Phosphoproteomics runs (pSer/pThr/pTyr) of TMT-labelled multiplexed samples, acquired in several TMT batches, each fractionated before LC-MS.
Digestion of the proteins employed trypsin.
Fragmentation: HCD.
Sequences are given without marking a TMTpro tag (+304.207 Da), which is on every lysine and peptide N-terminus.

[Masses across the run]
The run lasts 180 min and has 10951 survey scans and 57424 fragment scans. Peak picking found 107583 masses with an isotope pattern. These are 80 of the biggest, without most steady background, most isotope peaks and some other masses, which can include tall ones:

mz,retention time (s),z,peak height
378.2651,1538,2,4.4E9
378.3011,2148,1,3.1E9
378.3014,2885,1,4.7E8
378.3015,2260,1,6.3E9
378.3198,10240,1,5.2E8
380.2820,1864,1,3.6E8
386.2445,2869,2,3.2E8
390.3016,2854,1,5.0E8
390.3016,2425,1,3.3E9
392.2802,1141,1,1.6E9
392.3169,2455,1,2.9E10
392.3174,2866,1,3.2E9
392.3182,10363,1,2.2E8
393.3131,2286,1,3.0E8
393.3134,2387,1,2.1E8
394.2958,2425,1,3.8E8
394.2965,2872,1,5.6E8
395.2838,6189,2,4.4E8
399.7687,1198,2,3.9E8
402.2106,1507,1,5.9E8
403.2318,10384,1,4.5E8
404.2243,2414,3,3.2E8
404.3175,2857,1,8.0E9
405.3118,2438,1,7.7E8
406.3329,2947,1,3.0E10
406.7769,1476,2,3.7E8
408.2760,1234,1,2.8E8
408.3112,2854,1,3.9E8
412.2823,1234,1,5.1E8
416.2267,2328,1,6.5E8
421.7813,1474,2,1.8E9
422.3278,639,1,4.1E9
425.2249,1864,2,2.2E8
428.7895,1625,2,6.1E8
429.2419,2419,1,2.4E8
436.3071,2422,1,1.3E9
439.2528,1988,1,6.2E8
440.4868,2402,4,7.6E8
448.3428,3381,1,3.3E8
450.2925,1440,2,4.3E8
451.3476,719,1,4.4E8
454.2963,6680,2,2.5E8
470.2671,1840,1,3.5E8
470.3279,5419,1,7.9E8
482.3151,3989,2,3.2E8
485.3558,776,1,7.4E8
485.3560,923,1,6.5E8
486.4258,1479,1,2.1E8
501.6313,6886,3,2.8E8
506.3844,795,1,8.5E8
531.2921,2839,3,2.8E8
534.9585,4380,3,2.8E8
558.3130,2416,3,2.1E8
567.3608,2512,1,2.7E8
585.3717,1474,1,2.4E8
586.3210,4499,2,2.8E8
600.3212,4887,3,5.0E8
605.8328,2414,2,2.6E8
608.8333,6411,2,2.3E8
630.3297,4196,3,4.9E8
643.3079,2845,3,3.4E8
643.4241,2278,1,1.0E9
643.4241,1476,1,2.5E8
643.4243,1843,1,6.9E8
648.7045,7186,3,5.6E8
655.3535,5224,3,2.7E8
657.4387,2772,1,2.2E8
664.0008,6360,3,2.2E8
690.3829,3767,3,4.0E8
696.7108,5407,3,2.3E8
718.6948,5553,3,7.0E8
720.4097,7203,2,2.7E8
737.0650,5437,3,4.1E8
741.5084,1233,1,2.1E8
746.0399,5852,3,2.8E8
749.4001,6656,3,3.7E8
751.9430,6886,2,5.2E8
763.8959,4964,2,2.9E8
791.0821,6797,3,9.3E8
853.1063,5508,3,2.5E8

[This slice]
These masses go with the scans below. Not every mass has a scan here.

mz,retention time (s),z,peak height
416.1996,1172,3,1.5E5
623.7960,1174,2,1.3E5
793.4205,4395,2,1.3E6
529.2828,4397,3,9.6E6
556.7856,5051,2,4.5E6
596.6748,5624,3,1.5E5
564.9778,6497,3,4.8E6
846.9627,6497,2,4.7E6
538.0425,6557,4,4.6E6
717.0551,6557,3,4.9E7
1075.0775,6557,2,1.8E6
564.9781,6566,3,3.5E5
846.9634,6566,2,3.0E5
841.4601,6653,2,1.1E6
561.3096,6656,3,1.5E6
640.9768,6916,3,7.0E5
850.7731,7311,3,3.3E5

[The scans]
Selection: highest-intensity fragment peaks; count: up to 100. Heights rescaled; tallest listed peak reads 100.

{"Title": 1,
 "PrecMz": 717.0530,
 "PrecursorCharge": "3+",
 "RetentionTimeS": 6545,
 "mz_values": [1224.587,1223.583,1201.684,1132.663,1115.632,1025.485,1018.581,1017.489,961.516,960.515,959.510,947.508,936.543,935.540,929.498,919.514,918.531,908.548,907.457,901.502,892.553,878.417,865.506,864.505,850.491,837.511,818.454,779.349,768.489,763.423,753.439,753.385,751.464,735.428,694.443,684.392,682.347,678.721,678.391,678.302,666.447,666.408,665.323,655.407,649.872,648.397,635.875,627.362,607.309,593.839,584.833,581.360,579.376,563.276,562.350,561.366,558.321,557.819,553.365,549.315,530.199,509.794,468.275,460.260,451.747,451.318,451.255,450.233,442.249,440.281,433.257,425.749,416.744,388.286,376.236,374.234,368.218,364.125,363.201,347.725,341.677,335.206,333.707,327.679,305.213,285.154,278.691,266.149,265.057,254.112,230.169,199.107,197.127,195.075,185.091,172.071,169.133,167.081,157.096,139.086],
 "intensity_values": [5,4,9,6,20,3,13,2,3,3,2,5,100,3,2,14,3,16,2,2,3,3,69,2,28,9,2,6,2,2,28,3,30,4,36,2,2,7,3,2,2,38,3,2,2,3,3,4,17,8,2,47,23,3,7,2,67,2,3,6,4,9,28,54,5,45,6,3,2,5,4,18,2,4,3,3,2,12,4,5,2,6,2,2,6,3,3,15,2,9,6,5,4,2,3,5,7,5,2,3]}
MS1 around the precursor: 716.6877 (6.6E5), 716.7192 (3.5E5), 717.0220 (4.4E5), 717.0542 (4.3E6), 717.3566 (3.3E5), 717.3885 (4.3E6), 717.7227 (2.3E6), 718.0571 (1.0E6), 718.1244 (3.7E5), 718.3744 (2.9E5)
Peak labels: 936.543 [b6], 865.506 [b5], 558.321 [y8-H3PO4²⁺], 460.260 [y6-H3PO4²⁺], 581.360 [b2], 451.318 [y1], 666.408 [y3], 694.443 [b3], 751.464 [b4], 468.275 [b1], 850.491 [y5], 753.439 [y4], 579.376 [y2], 1115.632 [b8-NH3], 425.749 [y5²⁺], 607.309 [y8²⁺], 908.548 [a6], 919.514 [b6-NH3], 1018.581 [y7-H3PO4], 364.125 [internal PVS(ph)], 1201.684 [b9-H3PO4], 837.511 [a5], 509.794 [y7-H3PO4²⁺], 593.839 [y9-H3PO4²⁺], 562.350 [y2-NH3], 169.133 [internal PV-CO], 305.213 [intact tag], 1132.663 [b8], 167.081 [internal PS-H2O], 440.281 [a1], 172.071 [internal GN], 735.428 [y4-H2O], 197.127 [internal PV], 185.091 [internal PS], 918.531 [b6-H2O], 648.397 [y3-H2O], 553.365 [a2], 285.154 [internal LGN], 684.392 [precursor-H3PO4³⁺], 666.447 [a3], 333.707 [y3²⁺], 157.096 [internal PS-CO], 416.744 [y5-H2O²⁺], 368.218 [y4-H2O²⁺], 561.366 [y2-H2O], 265.057 [internal S(ph)P], 1017.489 [y6]
Suggested sequence: YLLGNAPVS(ph)PSSQK
Probability correct: 99%

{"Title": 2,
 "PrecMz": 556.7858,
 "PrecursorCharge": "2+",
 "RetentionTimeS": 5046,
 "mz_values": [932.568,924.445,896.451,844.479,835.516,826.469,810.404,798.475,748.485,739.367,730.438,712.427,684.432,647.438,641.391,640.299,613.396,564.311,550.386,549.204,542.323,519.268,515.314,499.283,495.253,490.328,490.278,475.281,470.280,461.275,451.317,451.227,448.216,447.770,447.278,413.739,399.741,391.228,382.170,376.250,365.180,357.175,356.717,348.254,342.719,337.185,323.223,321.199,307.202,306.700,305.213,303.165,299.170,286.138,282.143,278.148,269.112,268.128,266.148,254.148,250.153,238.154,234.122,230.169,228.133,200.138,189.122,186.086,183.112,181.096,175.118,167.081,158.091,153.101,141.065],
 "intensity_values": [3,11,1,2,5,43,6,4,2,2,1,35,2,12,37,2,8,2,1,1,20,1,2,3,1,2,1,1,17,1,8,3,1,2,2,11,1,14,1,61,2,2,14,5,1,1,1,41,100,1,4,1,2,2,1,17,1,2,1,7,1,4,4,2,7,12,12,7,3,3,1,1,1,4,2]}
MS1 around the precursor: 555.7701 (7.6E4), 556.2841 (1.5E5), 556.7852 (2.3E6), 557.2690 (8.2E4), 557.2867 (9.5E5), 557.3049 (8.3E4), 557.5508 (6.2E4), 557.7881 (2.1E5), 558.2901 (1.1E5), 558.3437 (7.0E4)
Peak labels: 376.250 [b1], 826.469 [b6-H3PO4], 641.391 [b4-H3PO4], 712.427 [b5-H3PO4], 542.323 [b3-H3PO4], 189.122 [y2], 924.445 [b6], 810.404 [b5], 348.254 [a1], 305.213 [intact tag], 739.367 [b4], 286.138 [y3-NH3], 357.175 [y4-NH3], 299.170 [internal ANI], 640.299 [b3], 303.165 [y3], 549.204 [internal PS(ph)VAN], 896.451 [a6]
Suggested sequence: APS(ph)VANIG
Probability correct: 99%

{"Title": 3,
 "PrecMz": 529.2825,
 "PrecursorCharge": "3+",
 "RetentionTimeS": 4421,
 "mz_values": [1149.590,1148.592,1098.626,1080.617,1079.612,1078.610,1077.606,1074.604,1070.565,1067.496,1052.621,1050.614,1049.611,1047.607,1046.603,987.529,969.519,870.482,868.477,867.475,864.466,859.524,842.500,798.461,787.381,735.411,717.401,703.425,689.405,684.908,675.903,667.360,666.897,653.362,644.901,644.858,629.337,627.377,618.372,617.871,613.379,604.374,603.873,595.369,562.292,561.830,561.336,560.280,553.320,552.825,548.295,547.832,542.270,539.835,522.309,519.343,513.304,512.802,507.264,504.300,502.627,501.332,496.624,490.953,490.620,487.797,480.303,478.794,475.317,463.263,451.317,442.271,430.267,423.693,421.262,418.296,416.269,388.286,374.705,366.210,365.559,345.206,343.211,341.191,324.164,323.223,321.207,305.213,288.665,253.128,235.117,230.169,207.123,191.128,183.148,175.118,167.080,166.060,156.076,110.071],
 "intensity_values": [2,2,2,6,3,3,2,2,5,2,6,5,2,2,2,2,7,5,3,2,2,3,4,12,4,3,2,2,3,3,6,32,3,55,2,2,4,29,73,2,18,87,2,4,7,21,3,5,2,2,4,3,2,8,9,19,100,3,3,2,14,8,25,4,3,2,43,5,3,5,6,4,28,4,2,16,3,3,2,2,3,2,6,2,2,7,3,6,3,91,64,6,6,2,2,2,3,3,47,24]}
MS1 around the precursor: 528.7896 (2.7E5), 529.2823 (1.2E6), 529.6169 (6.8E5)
Peak labels: 513.304 [b7-H3PO4²⁺], 253.128 [y2], 618.372 [b9-H3PO4²⁺], 235.117 [y2-H2O], 156.076 [y1], 667.360 [b9²⁺], 430.267 [b5²⁺], 496.624 [precursor-H3PO4³⁺], 110.071 [H immonium], 561.830 [b8-H3PO4²⁺], 519.343 [b2], 418.296 [b1], 501.332 [b2-H2O], 969.519 [y9-H3PO4], 562.292 [b7²⁺], 305.213 [intact tag], 463.263 [y4], 1070.565 [y10-H3PO4], 478.794 [b6²⁺], 842.500 [b5-NH3], 629.337 [y6-H3PO4], 859.524 [b5], 666.897 [b10-H3PO4²⁺], 703.425 [b4], 421.262 [b5-H2O²⁺], 341.191 [internal PSR], 1067.496 [y9], 366.210 [y3]
Suggested sequence: LTPSRPS(ph)PLPH
Probability correct: 99%

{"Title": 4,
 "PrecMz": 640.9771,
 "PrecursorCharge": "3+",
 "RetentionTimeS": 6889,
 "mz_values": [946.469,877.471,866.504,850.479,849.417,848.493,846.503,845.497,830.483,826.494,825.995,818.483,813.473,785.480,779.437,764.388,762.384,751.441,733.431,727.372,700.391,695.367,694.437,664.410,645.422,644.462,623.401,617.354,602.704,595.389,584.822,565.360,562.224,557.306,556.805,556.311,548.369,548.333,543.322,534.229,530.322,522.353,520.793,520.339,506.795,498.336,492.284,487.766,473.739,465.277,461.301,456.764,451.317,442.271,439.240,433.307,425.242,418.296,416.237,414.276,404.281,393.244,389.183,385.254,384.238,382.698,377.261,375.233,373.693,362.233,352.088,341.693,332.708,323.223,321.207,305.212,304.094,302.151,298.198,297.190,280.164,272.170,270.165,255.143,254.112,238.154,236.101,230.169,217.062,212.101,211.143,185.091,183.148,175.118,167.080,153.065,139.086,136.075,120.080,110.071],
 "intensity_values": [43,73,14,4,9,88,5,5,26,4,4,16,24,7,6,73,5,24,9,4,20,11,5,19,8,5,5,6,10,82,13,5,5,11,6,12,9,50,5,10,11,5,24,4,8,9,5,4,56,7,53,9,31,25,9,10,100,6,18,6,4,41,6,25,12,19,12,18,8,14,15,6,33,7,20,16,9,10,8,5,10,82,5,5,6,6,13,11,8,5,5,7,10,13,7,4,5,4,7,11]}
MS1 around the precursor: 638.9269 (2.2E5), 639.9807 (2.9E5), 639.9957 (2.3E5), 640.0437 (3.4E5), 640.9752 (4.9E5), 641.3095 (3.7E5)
Peak labels: 848.493 [y8-H3PO4], 595.389 [y5], 272.170 [y2], 764.388 [b5-H3PO4], 877.471 [b6-H3PO4], 473.739 [y8²⁺], 461.301 [b2], 548.333 [b3], 946.469 [y8], 332.708 [y6-H3PO4²⁺], 385.254 [y3], 751.441 [y7-H3PO4], 664.410 [y6-H3PO4], 305.212 [intact tag], 352.088 [internal PSS(ph)], 362.233 [b1], 175.118 [y1], 695.367 [b4], 530.322 [b3-H2O], 433.307 [a2], 183.148 [internal LP-CO], 849.417 [y7], 498.336 [y4], 298.198 [y5²⁺], 167.080 [internal PS-H2O], 185.091 [internal PS], 255.143 [y2-NH3], 762.384 [y6], 562.224 [internal PSS(ph)PL], 211.143 [internal LP], 520.339 [a3]
Suggested sequence: GVSM(ox)S(ph)LPSS(ph)PLLPR
Probability correct: 99%

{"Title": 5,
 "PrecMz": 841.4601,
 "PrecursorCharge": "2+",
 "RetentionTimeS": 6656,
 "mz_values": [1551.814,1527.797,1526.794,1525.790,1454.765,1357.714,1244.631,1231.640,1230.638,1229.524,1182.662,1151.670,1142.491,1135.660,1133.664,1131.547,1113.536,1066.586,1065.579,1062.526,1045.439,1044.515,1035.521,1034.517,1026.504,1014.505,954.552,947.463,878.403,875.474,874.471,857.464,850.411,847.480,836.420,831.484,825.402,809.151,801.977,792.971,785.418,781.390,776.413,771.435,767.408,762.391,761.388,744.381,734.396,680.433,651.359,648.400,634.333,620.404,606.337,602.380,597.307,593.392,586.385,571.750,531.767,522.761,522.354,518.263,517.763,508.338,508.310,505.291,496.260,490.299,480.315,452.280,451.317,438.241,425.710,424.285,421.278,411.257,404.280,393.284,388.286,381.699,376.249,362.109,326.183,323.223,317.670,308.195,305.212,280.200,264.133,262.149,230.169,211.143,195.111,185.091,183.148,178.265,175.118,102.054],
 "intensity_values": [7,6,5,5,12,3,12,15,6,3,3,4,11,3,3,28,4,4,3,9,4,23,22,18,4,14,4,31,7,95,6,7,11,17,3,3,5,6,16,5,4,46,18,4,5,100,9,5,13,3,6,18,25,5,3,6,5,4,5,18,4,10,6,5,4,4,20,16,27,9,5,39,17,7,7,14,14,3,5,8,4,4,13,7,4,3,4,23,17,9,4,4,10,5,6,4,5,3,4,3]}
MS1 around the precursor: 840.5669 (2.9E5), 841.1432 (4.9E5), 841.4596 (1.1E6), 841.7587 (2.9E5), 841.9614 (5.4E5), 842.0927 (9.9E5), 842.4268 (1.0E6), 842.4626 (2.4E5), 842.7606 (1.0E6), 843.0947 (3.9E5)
Peak labels: 452.280 [b1], 1035.521 [y6 isotope], 1034.517 [y6], 648.400 [b3], 451.317 [y1], 305.212 [intact tag], 424.285 [a1], 1230.638 [y8], 522.354 [y2], 620.404 [a3], 593.392 [y3], 517.763 [y6²⁺], 836.420 [y4]
Suggested sequence: FPVPTY(ph)AAK
Probability correct: 75%

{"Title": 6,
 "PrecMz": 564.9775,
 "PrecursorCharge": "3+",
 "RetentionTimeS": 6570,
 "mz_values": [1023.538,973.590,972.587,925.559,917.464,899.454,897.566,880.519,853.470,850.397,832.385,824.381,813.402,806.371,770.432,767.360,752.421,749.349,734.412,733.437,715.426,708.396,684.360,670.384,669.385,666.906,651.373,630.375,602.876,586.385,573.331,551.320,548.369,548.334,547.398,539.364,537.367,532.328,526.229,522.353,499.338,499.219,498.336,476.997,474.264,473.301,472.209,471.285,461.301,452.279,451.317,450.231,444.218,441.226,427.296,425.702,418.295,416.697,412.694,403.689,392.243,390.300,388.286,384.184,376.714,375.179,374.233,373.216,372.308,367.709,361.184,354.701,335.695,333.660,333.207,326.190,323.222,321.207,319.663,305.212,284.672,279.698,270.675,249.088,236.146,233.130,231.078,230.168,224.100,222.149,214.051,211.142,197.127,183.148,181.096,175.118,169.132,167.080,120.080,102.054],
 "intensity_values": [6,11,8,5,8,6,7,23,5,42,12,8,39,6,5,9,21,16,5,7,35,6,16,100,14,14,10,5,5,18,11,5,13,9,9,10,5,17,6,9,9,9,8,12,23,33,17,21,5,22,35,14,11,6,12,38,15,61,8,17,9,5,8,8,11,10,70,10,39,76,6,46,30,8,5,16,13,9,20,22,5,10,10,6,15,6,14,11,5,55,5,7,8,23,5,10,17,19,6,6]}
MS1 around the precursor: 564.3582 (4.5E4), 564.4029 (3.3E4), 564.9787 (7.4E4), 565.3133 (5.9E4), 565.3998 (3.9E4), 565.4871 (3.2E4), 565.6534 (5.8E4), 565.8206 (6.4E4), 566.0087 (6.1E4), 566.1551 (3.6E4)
Peak labels: 670.384 [y6], 813.402 [b4], 715.426 [b4-H3PO4], 473.301 [b2-H3PO4], 335.695 [y6²⁺], 880.519 [y8], 474.264 [y4], 305.212 [intact tag], 586.385 [b3-H3PO4], 472.209 [b1], 684.360 [b3], 444.218 [a1], 573.331 [y5], 175.118 [y1], 373.216 [y3], 1023.538 [b6], 102.054 [E immonium], 925.559 [b6-H3PO4]
Suggested sequence: S(ph)VIEPLPVTPTR
Probability correct: 98%

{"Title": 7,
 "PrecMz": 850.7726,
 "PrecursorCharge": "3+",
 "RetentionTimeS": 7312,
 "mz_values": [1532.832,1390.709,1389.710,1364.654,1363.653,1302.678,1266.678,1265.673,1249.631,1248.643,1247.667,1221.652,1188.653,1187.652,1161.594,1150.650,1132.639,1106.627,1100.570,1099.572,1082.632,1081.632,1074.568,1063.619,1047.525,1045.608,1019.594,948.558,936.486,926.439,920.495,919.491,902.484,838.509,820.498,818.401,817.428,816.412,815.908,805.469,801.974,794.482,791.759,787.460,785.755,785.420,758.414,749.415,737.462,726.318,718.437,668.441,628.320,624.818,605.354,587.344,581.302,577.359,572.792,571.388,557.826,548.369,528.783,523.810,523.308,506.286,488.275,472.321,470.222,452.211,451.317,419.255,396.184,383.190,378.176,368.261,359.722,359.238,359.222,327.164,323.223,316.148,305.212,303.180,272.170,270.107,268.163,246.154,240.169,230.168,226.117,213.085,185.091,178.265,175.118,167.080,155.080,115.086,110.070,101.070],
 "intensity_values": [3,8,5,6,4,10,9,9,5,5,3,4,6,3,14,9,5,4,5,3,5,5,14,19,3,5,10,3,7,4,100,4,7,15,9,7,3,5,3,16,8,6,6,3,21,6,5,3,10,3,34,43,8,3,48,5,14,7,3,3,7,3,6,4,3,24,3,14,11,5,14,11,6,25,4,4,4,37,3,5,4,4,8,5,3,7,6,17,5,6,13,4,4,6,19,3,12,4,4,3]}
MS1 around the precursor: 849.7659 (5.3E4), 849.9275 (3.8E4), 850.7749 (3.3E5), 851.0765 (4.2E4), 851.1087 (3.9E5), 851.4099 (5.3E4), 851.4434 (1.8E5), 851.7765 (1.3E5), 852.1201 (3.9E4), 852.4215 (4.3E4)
Peak labels: 920.495 [b6], 605.354 [b3], 668.441 [y6], 359.238 [y3], 718.437 [b4], 383.190 [internal DPGL], 506.286 [b2], 175.118 [y1], 1063.619 [y10-H3PO4], 246.154 [y2], 805.469 [b5], 838.509 [y8-H3PO4], 581.302 [y10²⁺], 472.321 [y4], 1074.568 [b8], 1161.594 [y10], 226.117 [internal PQ], 155.080 [internal PG], 419.255 [b1], 470.222 [internal PGLDS], 737.462 [y7-H3PO4], 1302.678 [b10], 1266.678 [y12-H3PO4 isotope], 1150.650 [y11-H3PO4], 1265.673 [y12-H3PO4], 305.212 [intact tag], 936.486 [y8], 902.484 [b6-H2O], 577.359 [a3], 270.107 [internal DPG], 268.163 [internal PGL], 1364.654 [y12 isotope], 587.344 [b3-H2O], 816.412 [y15²⁺ isotope], 327.164 [internal PQT], 1389.710 [b11], 213.085 [internal DP], 185.091 [internal SP], 316.148 [internal LSD], 1363.653 [y12], 787.460 [b5-H2O], 1187.652 [b9], 1532.832 [y15-H3PO4], 488.275 [b2-H2O], 624.818 [y11²⁺], 572.792 [y10-NH3²⁺], 101.070 [Q immonium], 571.388 [y5], 1047.525 [y9-NH3], 815.908 [y15²⁺], 167.080 [internal SP-H2O], 817.428 [y7-H2O]
Suggested sequence: NSVLSDPGLDSPQTS(ph)PVILAR
Probability correct: 99%

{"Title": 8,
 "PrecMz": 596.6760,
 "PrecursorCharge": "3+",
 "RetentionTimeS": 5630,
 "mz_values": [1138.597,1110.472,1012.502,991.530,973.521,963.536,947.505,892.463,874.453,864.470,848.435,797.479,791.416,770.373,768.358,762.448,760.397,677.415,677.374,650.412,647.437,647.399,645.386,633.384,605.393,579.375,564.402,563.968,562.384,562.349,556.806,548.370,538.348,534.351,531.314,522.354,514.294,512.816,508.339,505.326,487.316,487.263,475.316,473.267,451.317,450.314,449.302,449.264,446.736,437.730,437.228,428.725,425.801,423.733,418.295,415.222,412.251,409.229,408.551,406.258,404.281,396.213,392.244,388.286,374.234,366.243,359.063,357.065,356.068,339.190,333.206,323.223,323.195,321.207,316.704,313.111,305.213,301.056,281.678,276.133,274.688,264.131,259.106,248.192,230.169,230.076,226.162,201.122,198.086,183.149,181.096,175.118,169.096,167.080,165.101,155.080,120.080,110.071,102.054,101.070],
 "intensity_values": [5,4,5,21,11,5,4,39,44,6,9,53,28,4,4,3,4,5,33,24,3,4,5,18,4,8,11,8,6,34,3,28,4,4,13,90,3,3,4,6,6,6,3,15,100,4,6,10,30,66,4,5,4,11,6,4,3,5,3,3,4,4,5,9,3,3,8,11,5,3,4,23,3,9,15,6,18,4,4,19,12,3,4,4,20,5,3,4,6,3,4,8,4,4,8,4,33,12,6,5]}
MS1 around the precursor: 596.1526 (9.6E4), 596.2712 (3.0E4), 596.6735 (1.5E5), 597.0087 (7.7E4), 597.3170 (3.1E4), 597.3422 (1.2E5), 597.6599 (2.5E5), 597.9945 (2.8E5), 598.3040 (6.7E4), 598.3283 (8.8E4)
Peak labels: 451.317 [y1], 522.354 [y2], 797.479 [y4], 874.453 [b6-H2O], 892.463 [b6], 562.349 [b3], 120.080 [F immonium], 677.374 [b4], 791.416 [b5], 650.412 [y3], 991.530 [b7], 276.133 [internal FQ], 633.384 [y3-NH3], 305.213 [intact tag], 973.521 [b7-H2O], 449.264 [b2], 505.326 [y2-NH3], 864.470 [a6], 1138.597 [b8], 230.076 [internal DN], 392.244 [b1], 963.536 [a7], 101.070 [Q immonium], 201.122 [internal TV], 534.351 [a3], 226.162 [y1²⁺]
Suggested sequence: SGIDNTVFQAK
Probability correct: 99%

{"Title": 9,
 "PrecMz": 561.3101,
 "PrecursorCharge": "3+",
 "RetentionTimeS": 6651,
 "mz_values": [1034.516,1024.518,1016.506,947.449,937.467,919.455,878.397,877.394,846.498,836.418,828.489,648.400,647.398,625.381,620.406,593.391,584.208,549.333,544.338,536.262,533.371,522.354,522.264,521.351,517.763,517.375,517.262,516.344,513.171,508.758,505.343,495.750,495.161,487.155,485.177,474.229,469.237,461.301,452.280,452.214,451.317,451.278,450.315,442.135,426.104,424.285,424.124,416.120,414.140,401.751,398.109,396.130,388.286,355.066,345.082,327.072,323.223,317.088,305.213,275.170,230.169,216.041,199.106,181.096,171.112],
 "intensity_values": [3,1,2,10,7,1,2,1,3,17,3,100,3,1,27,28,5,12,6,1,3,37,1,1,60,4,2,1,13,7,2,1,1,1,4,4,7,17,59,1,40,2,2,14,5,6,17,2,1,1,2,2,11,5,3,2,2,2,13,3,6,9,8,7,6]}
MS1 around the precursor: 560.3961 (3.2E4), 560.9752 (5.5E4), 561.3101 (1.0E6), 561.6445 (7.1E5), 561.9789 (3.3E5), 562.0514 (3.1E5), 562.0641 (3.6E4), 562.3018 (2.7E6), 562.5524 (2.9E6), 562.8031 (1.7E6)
Peak labels: 648.400 [b3], 517.763 [y6²⁺], 452.280 [b1], 451.317 [y1], 522.354 [y2], 593.391 [y3], 620.406 [a3], 424.124 [internal PTY(ph)-H2O], 836.418 [y4], 442.135 [internal PTY(ph)], 305.213 [intact tag], 513.171 [internal PTY(ph)A], 549.333 [b2], 216.041 [Y(ph) immonium], 199.106 [internal PT], 508.758 [y6-H2O²⁺], 469.237 [y5²⁺], 181.096 [internal PT-H2O], 937.467 [y5], 171.112 [internal PT-CO], 424.285 [a1], 584.208 [internal PTY(ph)AA], 345.082 [internal TY(ph)], 1034.516 [y6], 828.489 [b5-H2O], 846.498 [b5], 398.109 [internal TY(ph)A-H2O], 327.072 [internal TY(ph)-H2O], 416.120 [internal TY(ph)A], 1016.506 [y6-H2O], 317.088 [internal TY(ph)-CO], 919.455 [y5-H2O], 487.155 [internal TY(ph)AA]
Suggested sequence: FPVPTY(ph)AAK
Probability correct: 99%

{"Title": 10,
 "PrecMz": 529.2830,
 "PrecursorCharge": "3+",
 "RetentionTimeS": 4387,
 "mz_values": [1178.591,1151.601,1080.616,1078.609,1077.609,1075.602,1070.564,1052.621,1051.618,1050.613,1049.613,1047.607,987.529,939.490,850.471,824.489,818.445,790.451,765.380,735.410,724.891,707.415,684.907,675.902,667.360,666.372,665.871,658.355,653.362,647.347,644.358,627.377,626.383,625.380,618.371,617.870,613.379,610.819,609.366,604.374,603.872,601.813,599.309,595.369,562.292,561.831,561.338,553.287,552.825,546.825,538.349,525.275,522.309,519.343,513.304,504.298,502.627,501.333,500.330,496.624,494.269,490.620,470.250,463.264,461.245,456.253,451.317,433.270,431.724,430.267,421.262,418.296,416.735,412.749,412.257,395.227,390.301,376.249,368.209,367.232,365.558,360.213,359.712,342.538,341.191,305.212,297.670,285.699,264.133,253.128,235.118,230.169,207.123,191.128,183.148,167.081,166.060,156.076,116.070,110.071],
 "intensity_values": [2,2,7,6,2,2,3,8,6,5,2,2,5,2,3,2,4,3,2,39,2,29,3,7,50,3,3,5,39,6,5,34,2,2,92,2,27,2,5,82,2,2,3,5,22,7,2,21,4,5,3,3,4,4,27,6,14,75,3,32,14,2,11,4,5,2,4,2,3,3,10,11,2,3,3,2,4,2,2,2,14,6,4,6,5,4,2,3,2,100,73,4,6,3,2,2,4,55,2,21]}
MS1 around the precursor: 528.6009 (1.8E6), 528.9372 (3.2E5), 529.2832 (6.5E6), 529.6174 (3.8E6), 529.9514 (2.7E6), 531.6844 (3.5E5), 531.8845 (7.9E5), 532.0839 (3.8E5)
Same precursor as scan 3. A modification may sit on another residue here, which would move the fragments between the two sites. Shared peaks include that scan's b1, b7²⁺, b9²⁺, y1, y2 and y4.
Peak labels: 253.128 [y2], 618.371 [b9-H3PO4²⁺], 501.333 [b2-H3PO4], 235.118 [y2-H2O], 156.076 [y1], 667.360 [b9²⁺], 496.624 [precursor-H3PO4³⁺], 513.304 [b7-H3PO4²⁺], 562.292 [b7²⁺], 110.071 [H immonium], 553.287 [b7-H2O²⁺], 494.269 [y9²⁺], 418.296 [b1], 470.250 [b5²⁺], 421.262 [b5-H3PO4²⁺], 561.831 [b8-H3PO4²⁺], 647.347 [y6], 461.245 [b5-H2O²⁺], 987.529 [y9], 341.191 [internal PSR], 658.355 [b9-H2O²⁺], 390.301 [a1], 463.264 [y4], 305.212 [intact tag], 525.275 [internal PSRPS], 599.309 [b2], 1070.564 [y10-H3PO4], 395.227 [internal PSPL], 610.819 [b8²⁺], 765.380 [b4-H2O], 939.490 [b5], 601.813 [b8-H2O²⁺]
Suggested sequence: LT(ph)PSRPSPLPH
Probability correct: 99%

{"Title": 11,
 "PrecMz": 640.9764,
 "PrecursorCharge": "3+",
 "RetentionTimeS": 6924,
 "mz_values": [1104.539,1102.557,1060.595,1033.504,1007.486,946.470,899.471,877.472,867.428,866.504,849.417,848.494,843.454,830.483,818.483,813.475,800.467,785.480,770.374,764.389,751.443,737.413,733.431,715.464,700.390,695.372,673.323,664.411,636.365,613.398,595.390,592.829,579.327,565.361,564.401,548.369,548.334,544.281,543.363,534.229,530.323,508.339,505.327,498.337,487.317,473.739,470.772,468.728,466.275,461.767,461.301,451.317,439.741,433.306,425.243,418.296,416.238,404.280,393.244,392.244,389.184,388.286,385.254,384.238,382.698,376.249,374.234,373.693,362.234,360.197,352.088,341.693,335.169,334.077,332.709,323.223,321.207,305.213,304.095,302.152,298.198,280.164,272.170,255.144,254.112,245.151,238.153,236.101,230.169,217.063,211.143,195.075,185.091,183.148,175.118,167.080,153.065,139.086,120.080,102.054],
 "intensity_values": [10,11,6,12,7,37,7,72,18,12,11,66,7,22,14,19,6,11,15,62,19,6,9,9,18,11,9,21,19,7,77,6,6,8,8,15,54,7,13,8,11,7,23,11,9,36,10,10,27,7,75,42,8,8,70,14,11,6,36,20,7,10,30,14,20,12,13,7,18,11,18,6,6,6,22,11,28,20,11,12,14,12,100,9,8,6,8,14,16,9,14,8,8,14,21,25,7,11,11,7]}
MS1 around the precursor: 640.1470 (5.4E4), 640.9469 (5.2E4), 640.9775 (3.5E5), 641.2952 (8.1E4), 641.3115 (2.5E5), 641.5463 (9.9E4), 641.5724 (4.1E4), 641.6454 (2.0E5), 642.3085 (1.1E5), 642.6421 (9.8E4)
The same precursor as scan 4. Shared peaks include scan 4's y2, y3, y4, y5, y5²⁺, y7, y8 and y8²⁺.
Peak labels: 272.170 [y2], 595.390 [y5], 461.301 [b2], 877.472 [b6-H3PO4], 848.494 [y8-H3PO4], 764.389 [b5-H3PO4], 548.334 [b3], 946.470 [y8], 473.739 [y8²⁺], 385.254 [y3], 167.080 [internal PS-H2O], 332.709 [y6-H3PO4²⁺], 175.118 [y1], 664.411 [y6-H3PO4], 305.213 [intact tag], 751.443 [y7-H3PO4], 362.234 [b1], 352.088 [internal PSS(ph)], 183.148 [internal LP-CO], 298.198 [y5²⁺], 211.143 [internal LP], 695.372 [b4], 530.323 [b3-H2O], 498.337 [y4], 849.417 [y7], 255.144 [y2-NH3], 433.306 [a2], 185.091 [internal PS], 334.077 [internal PSS(ph)-H2O]
Suggested sequence: GVSM(ox)S(ph)LPSS(ph)PLLPR
Probability correct: 98%

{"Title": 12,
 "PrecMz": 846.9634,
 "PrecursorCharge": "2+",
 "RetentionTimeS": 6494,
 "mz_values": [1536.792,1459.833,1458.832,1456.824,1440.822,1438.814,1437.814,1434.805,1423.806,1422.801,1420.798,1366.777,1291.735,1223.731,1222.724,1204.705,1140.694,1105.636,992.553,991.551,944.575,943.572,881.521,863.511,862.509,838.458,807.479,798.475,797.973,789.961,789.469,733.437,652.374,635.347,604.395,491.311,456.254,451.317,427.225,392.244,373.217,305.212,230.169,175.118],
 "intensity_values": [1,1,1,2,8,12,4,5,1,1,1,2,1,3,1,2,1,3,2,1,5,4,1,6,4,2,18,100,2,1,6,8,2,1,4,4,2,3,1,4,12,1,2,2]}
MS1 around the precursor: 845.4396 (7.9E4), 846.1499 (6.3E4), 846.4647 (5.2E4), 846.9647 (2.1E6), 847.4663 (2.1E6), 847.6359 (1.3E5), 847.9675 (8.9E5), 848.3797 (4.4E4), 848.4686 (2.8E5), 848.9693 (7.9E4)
Peak labels: 373.217 [y3], 733.437 [b4], 491.311 [b2], 392.244 [b1], 604.395 [b3], 862.509 [y8-H3PO4], 943.572 [b6], 175.118 [y1], 652.374 [y6-H3PO4], 456.254 [y4-H3PO4], 797.973 [precursor-H3PO4²⁺], 305.212 [intact tag], 1222.724 [b9-H3PO4], 991.551 [y9-H3PO4]
Suggested sequence: SVIEPLPVT(ph)PTR
Probability correct: 98%

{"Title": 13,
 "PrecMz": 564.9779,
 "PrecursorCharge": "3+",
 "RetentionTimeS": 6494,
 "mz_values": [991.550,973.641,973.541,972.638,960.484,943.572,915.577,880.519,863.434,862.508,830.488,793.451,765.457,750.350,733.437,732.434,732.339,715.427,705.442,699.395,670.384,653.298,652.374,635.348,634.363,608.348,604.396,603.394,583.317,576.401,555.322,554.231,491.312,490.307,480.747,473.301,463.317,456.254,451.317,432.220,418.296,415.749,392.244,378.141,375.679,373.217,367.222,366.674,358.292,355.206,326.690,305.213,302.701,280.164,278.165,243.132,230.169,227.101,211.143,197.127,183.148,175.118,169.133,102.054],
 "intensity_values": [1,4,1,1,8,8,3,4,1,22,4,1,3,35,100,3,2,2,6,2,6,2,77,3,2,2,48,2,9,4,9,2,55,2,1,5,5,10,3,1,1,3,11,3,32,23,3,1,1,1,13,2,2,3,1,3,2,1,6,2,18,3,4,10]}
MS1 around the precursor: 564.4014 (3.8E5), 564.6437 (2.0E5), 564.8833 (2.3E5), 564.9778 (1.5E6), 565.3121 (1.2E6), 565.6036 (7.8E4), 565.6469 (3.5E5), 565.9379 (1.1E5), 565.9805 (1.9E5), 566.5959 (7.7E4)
Same neutral mass as scan 12, at another charge and at about the same time. Shared peaks include scan 12's b1, b2, b3, b4, b6, y1 and y3.
Peak labels: 733.437 [b4], 652.374 [y6-H3PO4], 491.312 [b2], 604.396 [b3], 750.350 [y6], 375.679 [y6²⁺], 373.217 [y3], 862.508 [y8-H3PO4], 183.148 [internal PL-CO], 326.690 [y6-H3PO4²⁺], 392.244 [b1], 456.254 [y4-H3PO4], 102.054 [E immonium], 555.322 [y5-H3PO4], 943.572 [b6], 960.484 [y8], 705.442 [a4], 211.143 [internal PL], 463.317 [a2], 473.301 [b2-H2O], 576.401 [a3], 169.133 [internal PV-CO], 830.488 [b5], 765.457 [y7-H3PO4], 378.141 [internal PVT(ph)], 175.118 [y1], 915.577 [a6], 243.132 [internal IE], 653.298 [y5], 732.339 [y6-H2O], 305.213 [intact tag], 197.127 [internal PV], 554.231 [y4], 715.427 [b4-H2O], 991.550 [y9-H3PO4], 227.101 [internal EP], 863.434 [y7], 480.747 [y8²⁺], 278.165 [y5-H3PO4²⁺], 355.206 [y3-H2O], 432.220 [y7²⁺], 366.674 [y6-H2O²⁺]
Suggested sequence: SVIEPLPVT(ph)PTR
Probability correct: 98%

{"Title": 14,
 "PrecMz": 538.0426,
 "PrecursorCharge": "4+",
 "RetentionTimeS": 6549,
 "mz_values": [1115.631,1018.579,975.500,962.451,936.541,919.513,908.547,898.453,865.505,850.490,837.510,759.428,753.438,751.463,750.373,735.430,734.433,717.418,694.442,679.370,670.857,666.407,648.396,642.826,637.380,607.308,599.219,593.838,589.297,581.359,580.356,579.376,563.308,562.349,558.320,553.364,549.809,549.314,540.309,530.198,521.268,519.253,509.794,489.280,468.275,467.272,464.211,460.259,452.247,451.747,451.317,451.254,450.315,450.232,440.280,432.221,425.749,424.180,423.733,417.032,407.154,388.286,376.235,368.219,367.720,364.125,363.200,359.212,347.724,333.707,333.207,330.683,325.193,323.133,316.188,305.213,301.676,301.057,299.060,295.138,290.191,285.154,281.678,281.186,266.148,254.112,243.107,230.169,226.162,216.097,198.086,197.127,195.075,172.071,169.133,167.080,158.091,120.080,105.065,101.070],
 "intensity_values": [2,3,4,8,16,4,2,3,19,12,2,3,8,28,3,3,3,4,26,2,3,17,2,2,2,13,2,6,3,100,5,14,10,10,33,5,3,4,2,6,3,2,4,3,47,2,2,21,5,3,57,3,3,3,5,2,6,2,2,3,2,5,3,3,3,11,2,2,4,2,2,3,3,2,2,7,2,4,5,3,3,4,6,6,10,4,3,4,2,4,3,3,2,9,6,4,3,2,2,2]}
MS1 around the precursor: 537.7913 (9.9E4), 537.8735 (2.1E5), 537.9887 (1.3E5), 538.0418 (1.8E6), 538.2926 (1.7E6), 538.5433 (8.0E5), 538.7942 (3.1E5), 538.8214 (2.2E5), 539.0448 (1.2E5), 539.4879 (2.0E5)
The same neutral mass as scan 1, in a different charge state and at about the same time. Shared peaks include scan 1's y1, y2, y3, y3²⁺, y4, y5, y5²⁺ and y8²⁺.
Peak labels: 581.359 [b2], 451.317 [y1], 468.275 [b1], 558.320 [y8-H3PO4²⁺], 751.463 [b4], 694.442 [b3], 460.259 [y6-H3PO4²⁺], 865.505 [b5], 666.407 [y3], 936.541 [b6], 579.376 [y2], 607.308 [y8²⁺], 850.490 [y5], 364.125 [internal PVS(ph)], 562.349 [y2-NH3], 172.071 [internal GN], 753.438 [y4], 305.213 [intact tag], 593.838 [y9-H3PO4²⁺], 169.133 [internal PV-CO], 281.678 [y2-NH3²⁺], 425.749 [y5²⁺], 553.364 [a2], 440.280 [a1], 216.097 [internal SQ], 509.794 [y7-H3PO4²⁺], 919.513 [b6-NH3], 285.154 [internal LGN], 1018.579 [y7-H3PO4], 197.127 [internal PV], 243.107 [internal GNA], 735.430 [y4-H2O], 325.193 [y3-NH3²⁺], 368.219 [y4-H2O²⁺], 198.086 [internal SQ-H2O], 290.191 [y2²⁺], 908.547 [a6], 648.396 [y3-H2O], 837.510 [a5], 1115.631 [b8-NH3], 333.707 [y3²⁺], 642.826 [y9²⁺], 679.370 [y11-H3PO4²⁺], 226.162 [y1²⁺], 101.070 [Q immonium]
Suggested sequence: YLLGNAPVS(ph)PSSQK
Probability correct: 99%

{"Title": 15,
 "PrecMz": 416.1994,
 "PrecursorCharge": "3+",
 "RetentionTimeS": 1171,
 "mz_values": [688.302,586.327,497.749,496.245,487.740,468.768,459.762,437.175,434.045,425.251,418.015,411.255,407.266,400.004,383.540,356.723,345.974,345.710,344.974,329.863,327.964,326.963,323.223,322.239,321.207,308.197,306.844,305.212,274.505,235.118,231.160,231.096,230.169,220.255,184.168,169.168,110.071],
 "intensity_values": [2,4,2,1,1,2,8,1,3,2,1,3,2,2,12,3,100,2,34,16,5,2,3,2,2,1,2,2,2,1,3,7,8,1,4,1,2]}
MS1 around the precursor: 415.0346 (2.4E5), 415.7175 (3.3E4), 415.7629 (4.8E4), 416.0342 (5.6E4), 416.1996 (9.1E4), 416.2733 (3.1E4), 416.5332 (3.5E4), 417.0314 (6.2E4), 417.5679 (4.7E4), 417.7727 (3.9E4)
Peak labels: 383.540 [precursor-H3PO4³⁺], 459.762 [b6-H3PO4²⁺], 231.096 [y2], 356.723 [b4²⁺], 231.160 [b1²⁺], 688.302 [y7-H3PO4], 425.251 [b5²⁺], 110.071 [H immonium], 305.212 [intact tag], 308.197 [b3²⁺], 437.175 [y4-H3PO4]
Suggested sequence: RPGPHS(ph)PD
Probability correct: 85%

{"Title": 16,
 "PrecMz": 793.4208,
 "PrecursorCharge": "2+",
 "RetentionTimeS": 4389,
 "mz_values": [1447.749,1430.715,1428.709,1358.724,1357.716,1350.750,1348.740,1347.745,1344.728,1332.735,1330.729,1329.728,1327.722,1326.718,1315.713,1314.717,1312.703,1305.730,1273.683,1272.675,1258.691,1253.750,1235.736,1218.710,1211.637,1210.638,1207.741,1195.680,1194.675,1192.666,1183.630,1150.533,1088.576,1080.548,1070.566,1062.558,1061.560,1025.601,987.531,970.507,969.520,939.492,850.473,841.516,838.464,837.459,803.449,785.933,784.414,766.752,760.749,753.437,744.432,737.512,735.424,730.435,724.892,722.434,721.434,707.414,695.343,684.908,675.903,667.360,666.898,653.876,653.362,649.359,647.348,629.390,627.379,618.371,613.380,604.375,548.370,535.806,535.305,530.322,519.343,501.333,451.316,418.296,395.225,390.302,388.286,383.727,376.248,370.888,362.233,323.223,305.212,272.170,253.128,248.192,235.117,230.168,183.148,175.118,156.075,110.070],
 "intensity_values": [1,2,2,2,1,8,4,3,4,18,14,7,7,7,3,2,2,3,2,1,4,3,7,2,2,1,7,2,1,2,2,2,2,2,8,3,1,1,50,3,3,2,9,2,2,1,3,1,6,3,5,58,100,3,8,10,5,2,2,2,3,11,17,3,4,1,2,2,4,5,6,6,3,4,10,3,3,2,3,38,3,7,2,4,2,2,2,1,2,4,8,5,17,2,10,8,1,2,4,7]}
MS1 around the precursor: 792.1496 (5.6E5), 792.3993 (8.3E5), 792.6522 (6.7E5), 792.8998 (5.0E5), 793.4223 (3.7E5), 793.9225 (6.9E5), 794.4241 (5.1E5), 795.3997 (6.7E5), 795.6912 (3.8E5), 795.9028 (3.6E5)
Same neutral mass as scan 10, in a different charge state and at about the same time. The peaks in common include scan 10's b1, b5, b9²⁺, y1, y2, y6 and y9.
Peak labels: 744.432 [precursor-H3PO4²⁺], 987.531 [y9], 501.333 [b2-H3PO4], 253.128 [y2], 235.117 [y2-H2O], 1070.566 [y10-H3PO4], 305.212 [intact tag], 418.296 [b1], 110.070 [H immonium], 1235.736 [b9-H3PO4], 618.371 [b9-H3PO4²⁺], 784.414 [precursor-H2O²⁺], 156.075 [y1], 390.302 [a1], 647.348 [y6], 666.898 [b10-H3PO4²⁺], 970.507 [y9-NH3], 1315.713 [b9-H2O], 667.360 [b9²⁺], 803.449 [y7], 969.520 [y9-H2O], 841.516 [b5-H3PO4], 395.225 [internal PSPL], 1150.533 [y10-H2O], 939.492 [b5], 1025.601 [b7-H3PO4]
Suggested sequence: LT(ph)PSRPSPLPH
Probability correct: 99%

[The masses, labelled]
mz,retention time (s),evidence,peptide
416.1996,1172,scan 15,RPGPHS(ph)PD
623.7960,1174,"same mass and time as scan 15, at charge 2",RPGPHS(ph)PD
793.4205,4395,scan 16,LT(ph)PSRPSPLPH
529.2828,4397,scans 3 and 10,LTPSRPS(ph)PLPH
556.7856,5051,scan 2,APS(ph)VANIG
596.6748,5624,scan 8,SGIDNTVFQAK
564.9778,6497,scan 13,SVIEPLPVT(ph)PTR
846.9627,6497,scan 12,SVIEPLPVT(ph)PTR
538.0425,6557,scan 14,YLLGNAPVS(ph)PSSQK
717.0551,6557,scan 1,YLLGNAPVS(ph)PSSQK
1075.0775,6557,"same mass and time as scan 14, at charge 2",YLLGNAPVS(ph)PSSQK
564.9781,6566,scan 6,S(ph)VIEPLPVTPTR
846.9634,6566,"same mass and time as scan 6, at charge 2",S(ph)VIEPLPVTPTR
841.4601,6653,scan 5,FPVPTY(ph)AAK (uncertain)
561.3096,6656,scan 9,FPVPTY(ph)AAK
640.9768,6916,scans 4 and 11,GVSM(ox)S(ph)LPSS(ph)PLLPR
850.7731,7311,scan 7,NSVLSDPGLDSPQTS(ph)PVILAR